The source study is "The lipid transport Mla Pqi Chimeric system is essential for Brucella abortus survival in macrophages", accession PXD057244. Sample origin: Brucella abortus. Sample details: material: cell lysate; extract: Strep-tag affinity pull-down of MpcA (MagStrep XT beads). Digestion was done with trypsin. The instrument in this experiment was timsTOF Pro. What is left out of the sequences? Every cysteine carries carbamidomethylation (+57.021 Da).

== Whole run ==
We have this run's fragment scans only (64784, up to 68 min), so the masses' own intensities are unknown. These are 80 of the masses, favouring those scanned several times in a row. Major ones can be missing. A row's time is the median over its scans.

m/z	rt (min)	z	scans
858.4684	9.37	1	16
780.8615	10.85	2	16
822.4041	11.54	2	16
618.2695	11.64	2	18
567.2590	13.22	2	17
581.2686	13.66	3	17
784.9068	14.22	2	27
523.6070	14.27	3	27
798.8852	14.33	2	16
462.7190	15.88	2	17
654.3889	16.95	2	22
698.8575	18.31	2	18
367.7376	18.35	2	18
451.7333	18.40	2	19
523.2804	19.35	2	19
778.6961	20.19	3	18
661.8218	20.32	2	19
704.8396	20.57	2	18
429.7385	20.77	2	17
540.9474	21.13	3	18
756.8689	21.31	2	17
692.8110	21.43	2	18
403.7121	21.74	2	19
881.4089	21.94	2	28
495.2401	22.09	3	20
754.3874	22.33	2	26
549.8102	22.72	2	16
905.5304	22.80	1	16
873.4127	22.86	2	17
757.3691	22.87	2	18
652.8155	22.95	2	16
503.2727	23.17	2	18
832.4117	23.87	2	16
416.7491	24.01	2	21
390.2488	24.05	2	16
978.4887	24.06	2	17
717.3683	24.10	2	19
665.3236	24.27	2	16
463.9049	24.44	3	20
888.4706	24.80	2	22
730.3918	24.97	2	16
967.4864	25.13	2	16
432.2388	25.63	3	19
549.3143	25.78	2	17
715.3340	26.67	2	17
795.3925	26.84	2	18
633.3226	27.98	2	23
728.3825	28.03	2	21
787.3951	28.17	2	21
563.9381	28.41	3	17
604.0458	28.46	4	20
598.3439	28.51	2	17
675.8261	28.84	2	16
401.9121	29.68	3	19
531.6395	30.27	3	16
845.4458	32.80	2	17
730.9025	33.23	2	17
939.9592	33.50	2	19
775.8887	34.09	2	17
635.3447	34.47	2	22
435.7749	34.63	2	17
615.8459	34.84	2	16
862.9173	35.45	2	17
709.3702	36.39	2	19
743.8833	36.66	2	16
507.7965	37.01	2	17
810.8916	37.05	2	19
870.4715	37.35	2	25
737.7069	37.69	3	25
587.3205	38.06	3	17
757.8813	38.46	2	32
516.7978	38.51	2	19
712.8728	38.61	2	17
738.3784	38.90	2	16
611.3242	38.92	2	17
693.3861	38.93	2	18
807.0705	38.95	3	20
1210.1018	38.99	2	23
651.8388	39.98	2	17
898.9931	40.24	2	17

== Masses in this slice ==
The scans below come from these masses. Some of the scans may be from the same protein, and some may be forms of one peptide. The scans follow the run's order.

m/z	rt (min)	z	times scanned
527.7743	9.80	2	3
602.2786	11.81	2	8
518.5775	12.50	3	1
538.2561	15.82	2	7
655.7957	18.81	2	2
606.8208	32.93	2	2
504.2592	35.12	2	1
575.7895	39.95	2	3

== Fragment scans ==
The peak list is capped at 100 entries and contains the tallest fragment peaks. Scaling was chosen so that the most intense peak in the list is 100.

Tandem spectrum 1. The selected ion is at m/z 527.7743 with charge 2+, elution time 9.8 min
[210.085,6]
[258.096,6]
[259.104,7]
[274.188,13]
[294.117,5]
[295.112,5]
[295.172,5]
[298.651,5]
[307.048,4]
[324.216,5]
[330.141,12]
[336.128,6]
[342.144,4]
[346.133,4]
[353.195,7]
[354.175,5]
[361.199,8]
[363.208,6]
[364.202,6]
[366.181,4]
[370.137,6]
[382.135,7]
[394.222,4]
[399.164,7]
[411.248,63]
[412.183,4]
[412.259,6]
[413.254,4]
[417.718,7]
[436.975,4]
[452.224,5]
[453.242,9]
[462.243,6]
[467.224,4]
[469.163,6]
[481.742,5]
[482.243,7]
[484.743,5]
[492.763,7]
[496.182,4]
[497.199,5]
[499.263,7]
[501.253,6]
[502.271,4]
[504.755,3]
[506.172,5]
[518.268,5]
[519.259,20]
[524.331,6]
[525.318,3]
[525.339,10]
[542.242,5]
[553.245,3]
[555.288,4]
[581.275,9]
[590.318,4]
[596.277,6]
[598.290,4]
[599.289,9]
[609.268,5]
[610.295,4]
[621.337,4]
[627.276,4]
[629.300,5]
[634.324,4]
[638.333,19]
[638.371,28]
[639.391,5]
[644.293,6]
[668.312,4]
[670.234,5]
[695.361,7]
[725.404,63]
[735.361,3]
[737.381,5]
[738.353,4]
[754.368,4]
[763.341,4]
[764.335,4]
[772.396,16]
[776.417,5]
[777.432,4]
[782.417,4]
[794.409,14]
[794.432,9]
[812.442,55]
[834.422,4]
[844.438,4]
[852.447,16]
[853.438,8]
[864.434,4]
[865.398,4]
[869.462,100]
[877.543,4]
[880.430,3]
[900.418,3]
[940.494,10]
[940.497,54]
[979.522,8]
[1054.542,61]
Rank 1: GGAGSSNLHVR - near certain
Peak labels: {"y2": 274.188, "b5": 330.141, "y6 2+": 363.208, "y3-NH3": 394.222, "b6-H2O": 399.164, "y3": 411.248, "int SNLH": 452.224, "y9-NH3 2+": 462.243, "y10 2+": 499.263, "p-NH3 2+": 519.259, "y4": 524.331, "b8-NH3": 627.276, "y5": 638.371, "b8": 644.293, "y6": 725.404, "b9-H2O": 763.341, "b9-NH3": 764.335, "y7-H2O": 794.432, "y7": 812.442, "y8": 869.462, "b10": 880.430, "y9": 940.497, "p": 1054.542}

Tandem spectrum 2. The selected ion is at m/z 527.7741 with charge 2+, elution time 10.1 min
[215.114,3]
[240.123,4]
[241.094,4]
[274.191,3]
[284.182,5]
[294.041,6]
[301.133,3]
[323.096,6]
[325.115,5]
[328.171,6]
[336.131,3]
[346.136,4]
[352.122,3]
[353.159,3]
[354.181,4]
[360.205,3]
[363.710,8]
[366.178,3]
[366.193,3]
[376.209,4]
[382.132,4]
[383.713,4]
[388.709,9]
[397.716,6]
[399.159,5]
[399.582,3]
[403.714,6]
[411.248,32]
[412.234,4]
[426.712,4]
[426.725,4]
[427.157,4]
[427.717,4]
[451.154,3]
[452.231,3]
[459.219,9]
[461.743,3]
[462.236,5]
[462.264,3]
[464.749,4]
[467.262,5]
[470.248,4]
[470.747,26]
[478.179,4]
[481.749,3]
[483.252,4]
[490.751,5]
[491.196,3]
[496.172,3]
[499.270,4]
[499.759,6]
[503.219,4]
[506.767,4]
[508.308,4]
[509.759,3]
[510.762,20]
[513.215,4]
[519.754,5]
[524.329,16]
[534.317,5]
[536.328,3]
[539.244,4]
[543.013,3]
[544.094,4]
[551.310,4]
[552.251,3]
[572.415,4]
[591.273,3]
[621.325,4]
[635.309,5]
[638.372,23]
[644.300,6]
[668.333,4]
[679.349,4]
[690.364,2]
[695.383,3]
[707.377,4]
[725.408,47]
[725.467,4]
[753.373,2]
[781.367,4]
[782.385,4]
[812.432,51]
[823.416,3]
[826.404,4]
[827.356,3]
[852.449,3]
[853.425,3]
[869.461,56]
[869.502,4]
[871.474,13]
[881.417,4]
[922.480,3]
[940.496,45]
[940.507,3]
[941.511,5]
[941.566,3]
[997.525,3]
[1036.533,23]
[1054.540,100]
The same precursor as scan 1 and at about the same time. The peaks in common include scan 1's y3, y4, y5, y6, y7, y8, y9 and y10 2+.
Rank 1: GGAGSSNLHVR - near certain
Peak labels: {"y2": 274.191, "int GSSN": 346.136, "y7-H2O 2+": 397.716, "b6-H2O": 399.159, "y3": 411.248, "y8-NH3 2+": 426.725, "y9-H2O 2+": 461.743, "y9-NH3 2+": 462.236, "y9 2+": 470.747, "y10-NH3 2+": 490.751, "y10 2+": 499.270, "b7-H2O": 513.215, "y4": 524.329, "y5": 638.372, "b8": 644.300, "y6": 725.408, "b9": 781.367, "y7": 812.432, "y8-NH3": 852.449, "y8": 869.461, "y9-H2O": 922.480, "y9": 940.496, "y10": 997.525, "p": 1054.540}

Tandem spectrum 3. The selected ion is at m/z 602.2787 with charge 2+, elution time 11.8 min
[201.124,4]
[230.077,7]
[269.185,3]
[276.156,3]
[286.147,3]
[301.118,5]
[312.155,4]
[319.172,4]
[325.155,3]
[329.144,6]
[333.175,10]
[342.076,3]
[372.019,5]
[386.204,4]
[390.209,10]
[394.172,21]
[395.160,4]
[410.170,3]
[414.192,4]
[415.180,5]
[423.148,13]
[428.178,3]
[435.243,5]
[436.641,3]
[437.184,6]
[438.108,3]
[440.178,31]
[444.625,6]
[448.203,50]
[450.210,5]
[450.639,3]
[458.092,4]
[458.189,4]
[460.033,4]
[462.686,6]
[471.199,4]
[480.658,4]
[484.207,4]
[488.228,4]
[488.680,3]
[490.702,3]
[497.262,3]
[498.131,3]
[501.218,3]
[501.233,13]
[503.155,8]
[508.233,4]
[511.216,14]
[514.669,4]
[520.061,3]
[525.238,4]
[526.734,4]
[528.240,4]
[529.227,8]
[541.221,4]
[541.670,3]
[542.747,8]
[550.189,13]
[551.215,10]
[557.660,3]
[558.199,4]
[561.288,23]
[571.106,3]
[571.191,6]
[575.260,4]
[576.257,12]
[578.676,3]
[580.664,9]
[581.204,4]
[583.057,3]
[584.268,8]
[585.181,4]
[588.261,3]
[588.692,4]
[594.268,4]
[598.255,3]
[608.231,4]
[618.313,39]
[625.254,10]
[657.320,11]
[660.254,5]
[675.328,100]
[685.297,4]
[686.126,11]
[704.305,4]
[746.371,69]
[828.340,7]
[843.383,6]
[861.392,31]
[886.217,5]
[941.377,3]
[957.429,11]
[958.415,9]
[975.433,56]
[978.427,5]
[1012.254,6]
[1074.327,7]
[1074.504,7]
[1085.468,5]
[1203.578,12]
Rank 1: no confident match

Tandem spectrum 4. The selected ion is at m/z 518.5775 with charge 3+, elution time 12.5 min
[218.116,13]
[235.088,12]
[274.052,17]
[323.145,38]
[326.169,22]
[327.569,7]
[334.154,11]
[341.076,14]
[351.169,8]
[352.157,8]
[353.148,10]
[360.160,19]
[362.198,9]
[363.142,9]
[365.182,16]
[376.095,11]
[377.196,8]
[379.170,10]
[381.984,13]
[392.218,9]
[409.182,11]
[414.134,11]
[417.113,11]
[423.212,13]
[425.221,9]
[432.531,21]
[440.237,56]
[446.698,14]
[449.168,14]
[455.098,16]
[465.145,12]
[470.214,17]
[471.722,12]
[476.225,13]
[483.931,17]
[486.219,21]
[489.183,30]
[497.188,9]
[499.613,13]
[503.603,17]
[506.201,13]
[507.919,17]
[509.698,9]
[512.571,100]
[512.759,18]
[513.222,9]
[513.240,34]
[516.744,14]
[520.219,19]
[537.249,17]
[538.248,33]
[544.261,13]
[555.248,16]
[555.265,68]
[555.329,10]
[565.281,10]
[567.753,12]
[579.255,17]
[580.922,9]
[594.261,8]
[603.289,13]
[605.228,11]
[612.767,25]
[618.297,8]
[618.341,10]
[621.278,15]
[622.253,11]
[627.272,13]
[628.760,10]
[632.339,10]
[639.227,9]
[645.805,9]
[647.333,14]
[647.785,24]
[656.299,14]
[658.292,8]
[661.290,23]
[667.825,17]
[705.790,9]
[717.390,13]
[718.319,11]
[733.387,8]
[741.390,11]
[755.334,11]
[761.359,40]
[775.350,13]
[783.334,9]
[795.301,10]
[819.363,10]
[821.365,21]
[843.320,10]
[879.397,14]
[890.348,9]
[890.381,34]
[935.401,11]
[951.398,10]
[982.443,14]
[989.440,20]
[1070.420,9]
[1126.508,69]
Rank 1: ELANHVDGYDQHR - near certain
Peak labels: {"int ANH": 323.145, "y6-H2O 2+": 379.170, "int HVDG": 409.182, "y3-NH3": 423.212, "y3": 440.237, "y8-H2O 2+": 486.219, "p-H2O 3+": 512.571, "y4-H2O": 537.249, "y9-NH3 2+": 555.248, "y4": 555.265, "b5": 565.281, "b11-H2O 2+": 612.767, "y11-NH3 2+": 647.785, "y11 2+": 656.299, "y5": 718.319, "b7-H2O": 761.359, "y6": 775.350, "b8-NH3": 819.363, "y7": 890.381, "b9-NH3": 982.443, "y8": 989.440, "y9": 1126.508}

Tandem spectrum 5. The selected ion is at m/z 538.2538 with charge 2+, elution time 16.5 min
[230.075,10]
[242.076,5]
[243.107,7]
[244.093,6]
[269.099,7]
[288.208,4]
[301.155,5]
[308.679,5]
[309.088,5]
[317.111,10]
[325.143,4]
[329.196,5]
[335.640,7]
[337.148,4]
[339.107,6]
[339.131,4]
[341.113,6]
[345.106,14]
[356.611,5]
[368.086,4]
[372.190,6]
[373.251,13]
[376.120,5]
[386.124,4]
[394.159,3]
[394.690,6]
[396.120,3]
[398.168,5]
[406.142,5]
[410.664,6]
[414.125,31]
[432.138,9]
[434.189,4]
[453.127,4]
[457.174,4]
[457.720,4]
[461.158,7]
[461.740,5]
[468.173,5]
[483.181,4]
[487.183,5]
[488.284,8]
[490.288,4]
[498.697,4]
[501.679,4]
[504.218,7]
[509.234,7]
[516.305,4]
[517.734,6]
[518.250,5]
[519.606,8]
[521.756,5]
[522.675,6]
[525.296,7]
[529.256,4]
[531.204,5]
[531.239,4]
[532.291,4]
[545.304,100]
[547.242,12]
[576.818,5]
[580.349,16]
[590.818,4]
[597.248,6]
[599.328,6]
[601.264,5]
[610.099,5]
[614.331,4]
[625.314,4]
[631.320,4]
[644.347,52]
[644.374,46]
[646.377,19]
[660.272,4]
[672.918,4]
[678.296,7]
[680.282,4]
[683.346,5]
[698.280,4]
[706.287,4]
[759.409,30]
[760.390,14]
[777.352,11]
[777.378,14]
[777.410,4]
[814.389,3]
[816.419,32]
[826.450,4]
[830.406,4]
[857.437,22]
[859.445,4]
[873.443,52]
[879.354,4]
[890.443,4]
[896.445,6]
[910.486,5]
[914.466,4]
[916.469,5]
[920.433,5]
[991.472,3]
Rank 1: SDGGDVGDVVR - near certain
Peak labels: {"int DGG": 230.075, "b3-H2O": 242.076, "b4": 317.111, "int DGGD": 345.106, "y3": 373.251, "b5-H2O": 414.125, "b5": 432.138, "y4": 488.284, "p-H2O 2+": 529.256, "b6": 531.204, "y5": 545.304, "y6": 644.374, "y7": 759.409, "y8": 816.419, "y9": 873.443}

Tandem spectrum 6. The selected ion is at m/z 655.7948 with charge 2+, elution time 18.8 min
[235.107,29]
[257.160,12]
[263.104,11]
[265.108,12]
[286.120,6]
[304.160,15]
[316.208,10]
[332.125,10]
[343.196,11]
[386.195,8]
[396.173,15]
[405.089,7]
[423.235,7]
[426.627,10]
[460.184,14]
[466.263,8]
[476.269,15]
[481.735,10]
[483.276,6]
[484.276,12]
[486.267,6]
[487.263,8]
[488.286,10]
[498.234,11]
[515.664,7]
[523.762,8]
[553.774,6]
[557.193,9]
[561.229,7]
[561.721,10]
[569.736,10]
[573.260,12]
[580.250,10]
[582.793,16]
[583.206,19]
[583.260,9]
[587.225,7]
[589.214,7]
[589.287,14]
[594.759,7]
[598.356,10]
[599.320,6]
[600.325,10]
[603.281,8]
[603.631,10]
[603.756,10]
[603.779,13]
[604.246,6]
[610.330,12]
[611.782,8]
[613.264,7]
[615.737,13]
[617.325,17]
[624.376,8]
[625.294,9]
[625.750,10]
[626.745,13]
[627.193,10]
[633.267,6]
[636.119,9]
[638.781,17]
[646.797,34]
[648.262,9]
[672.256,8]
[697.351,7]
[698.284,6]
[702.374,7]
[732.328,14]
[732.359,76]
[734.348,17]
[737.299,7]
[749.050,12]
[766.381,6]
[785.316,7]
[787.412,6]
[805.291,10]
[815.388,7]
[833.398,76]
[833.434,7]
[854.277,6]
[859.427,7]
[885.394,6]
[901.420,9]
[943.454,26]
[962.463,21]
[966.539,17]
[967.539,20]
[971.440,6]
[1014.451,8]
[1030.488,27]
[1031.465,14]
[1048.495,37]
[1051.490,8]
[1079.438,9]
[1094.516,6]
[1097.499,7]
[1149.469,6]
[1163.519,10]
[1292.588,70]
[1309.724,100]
Rank 1: FDSQTDEDVVR - near certain
Peak labels: {"a2": 235.107, "y2-NH3": 257.160, "b2": 263.104, "b3-H2O": 332.125, "b4-H2O": 460.184, "y4": 488.286, "b5-H2O": 561.229, "y10-H2O 2+": 573.260, "y5-H2O": 599.320, "y5": 617.325, "p-H2O 2+": 646.797, "y6": 732.359, "b7-H2O": 805.291, "y7-H2O": 815.388, "y7": 833.398, "y8-H2O": 943.454, "y9-H2O": 1030.488, "y9-NH3": 1031.465, "y9": 1048.495, "y10": 1163.519}

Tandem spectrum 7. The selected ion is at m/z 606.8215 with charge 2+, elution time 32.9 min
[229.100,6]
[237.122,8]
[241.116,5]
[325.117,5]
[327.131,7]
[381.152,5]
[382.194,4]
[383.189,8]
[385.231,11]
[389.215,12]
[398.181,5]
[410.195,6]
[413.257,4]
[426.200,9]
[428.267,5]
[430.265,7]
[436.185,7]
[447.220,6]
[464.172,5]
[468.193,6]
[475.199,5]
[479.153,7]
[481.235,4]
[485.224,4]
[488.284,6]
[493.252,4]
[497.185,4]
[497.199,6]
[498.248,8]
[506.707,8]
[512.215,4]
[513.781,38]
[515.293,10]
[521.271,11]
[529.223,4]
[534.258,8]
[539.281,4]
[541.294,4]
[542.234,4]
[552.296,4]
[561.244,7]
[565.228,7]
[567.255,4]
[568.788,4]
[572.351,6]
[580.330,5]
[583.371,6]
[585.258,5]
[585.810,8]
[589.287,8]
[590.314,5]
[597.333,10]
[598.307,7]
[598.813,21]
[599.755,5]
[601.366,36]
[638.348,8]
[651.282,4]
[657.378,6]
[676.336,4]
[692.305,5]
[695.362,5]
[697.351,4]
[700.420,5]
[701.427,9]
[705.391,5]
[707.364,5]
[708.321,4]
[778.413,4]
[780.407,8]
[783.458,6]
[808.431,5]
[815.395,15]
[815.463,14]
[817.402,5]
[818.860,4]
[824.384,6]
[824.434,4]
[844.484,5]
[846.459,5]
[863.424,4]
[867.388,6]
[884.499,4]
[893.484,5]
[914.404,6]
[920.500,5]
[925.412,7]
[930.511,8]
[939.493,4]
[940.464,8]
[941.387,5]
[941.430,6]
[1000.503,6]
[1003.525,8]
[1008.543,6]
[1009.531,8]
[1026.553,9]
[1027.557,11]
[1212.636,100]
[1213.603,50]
Rank 1: WPNDVLVNGAK - near certain
Peak labels: {"b3-NH3": 381.152, "y4": 389.215, "b3": 398.181, "y5": 488.284, "y10 2+": 513.781, "p-NH3 2+": 598.307, "y6": 601.366, "y8": 815.463, "b7": 824.434, "y10-H2O": 1008.543, "y10-NH3": 1009.531, "y10": 1026.553, "y10 isotope": 1027.557, "p": 1212.636}

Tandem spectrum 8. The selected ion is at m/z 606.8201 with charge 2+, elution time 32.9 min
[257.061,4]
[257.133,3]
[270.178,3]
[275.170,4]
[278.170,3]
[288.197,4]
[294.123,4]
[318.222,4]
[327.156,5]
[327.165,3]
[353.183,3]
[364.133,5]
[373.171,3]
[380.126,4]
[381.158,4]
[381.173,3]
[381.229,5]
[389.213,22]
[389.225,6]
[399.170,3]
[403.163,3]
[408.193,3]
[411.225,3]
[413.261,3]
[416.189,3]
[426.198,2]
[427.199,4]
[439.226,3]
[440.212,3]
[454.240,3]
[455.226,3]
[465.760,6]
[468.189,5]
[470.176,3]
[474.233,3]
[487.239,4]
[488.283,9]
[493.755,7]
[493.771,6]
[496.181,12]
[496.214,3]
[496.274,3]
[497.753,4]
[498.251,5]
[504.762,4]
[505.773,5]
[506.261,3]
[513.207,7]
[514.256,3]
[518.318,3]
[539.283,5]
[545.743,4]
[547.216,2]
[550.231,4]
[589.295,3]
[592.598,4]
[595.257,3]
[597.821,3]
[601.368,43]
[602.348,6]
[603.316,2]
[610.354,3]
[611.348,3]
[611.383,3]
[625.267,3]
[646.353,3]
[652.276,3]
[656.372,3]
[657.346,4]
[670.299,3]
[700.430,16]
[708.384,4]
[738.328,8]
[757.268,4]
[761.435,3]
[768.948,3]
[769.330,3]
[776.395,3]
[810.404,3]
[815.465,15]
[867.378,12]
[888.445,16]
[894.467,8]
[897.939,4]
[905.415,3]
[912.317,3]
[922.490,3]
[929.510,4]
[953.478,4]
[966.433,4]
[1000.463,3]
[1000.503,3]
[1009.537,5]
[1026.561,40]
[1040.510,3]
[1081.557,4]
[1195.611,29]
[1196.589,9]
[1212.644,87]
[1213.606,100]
Same precursor as scan 7 and at about the same time. The peaks in common include scan 7's y4, y5, y6, y8 and y10.
Rank 1: WPNDVLVNGAK - near certain
Peak labels: {"y3": 275.170, "b3-NH3": 381.158, "y4": 389.213, "int PNDV": 426.198, "y5": 488.283, "b4-NH3": 496.181, "b4": 513.207, "int PNDVL": 539.283, "b5-NH3": 595.257, "p-H2O 2+": 597.821, "y6": 601.368, "y7": 700.430, "y8": 815.465, "y9": 929.510, "y10-NH3": 1009.537, "y10": 1026.561, "p": 1212.644}

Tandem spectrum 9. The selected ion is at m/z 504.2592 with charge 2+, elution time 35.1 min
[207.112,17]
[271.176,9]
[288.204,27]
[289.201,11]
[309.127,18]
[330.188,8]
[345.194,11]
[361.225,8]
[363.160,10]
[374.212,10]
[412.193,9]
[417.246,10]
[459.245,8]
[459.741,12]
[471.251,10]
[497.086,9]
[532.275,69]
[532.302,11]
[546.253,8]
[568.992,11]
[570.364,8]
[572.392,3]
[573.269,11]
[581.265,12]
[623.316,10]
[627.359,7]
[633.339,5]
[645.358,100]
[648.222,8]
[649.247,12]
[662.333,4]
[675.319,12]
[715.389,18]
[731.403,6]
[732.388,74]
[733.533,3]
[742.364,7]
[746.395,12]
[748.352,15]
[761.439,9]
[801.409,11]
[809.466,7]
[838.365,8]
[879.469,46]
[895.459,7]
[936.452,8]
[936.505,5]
Rank 1: AGFSLDEIR - near certain
Peak labels: {"y2-NH3": 271.176, "y2": 288.204, "y3": 417.246, "y8-H2O 2+": 459.741, "y4": 532.275, "b6-H2O": 573.269, "y5": 645.358, "y6": 732.388, "y7": 879.469}

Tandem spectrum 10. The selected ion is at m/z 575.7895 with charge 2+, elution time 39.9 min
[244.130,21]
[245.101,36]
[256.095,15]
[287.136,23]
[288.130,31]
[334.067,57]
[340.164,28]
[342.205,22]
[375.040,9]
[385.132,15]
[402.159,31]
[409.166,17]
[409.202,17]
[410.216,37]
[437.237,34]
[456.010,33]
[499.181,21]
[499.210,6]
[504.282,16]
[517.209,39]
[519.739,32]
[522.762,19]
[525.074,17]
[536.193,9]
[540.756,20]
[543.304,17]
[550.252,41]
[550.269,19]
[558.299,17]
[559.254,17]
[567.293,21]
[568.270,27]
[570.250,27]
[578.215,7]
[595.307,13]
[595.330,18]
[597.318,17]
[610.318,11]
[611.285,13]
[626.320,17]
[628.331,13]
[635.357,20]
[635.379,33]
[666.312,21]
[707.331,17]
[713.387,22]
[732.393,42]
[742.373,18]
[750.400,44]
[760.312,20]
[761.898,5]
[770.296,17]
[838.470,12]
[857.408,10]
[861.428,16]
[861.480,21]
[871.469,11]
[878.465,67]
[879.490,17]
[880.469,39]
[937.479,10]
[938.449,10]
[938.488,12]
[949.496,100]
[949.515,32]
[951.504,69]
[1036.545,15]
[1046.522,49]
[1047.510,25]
Rank 1: NSAQDLLDKF - near certain
Peak labels: {"b3-NH3": 256.095, "int SAQ": 287.136, "int DLL": 342.205, "int SAQD": 402.159, "y3": 409.202, "b5-NH3": 499.181, "y4-H2O": 504.282, "b6-H2O": 611.285, "y5": 635.379, "y6-H2O": 732.393, "b7": 742.373, "y6": 750.400, "b8": 857.408, "y7-NH3": 861.428, "y7": 878.465, "y8": 949.496, "y9": 1036.545}

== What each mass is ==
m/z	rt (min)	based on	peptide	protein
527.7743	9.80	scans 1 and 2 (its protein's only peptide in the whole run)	GGAGSSNLHVR	rlmE (rests on one peptide)
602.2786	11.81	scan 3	unknown	-
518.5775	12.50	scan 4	ELANHVDGYDQHR	Uncharacterized protein (Q57E21)
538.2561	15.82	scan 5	SDGGDVGDVVR	Uncharacterized protein (Q57E21)
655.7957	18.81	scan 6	FDSQTDEDVVR	Uncharacterized protein (Q57E21)
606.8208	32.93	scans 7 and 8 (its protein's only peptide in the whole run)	WPNDVLVNGAK	biotin--[biotin carboxyl-carrier protein] ligase (Q57DT7) (rests on one peptide)
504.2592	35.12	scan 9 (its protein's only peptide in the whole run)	AGFSLDEIR	Transcriptional regulator, MerR family (Q579M1) (rests on one peptide)
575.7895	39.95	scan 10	NSAQDLLDKF	Uncharacterized protein (Q57E21)

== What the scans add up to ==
- Scans 4, 5, 6 and 10: 4 peptides of Uncharacterized protein (BruAb1_0739, Q57E21). These scans cover residues 12-22, 27-50 and 187-196 of its 196 residues.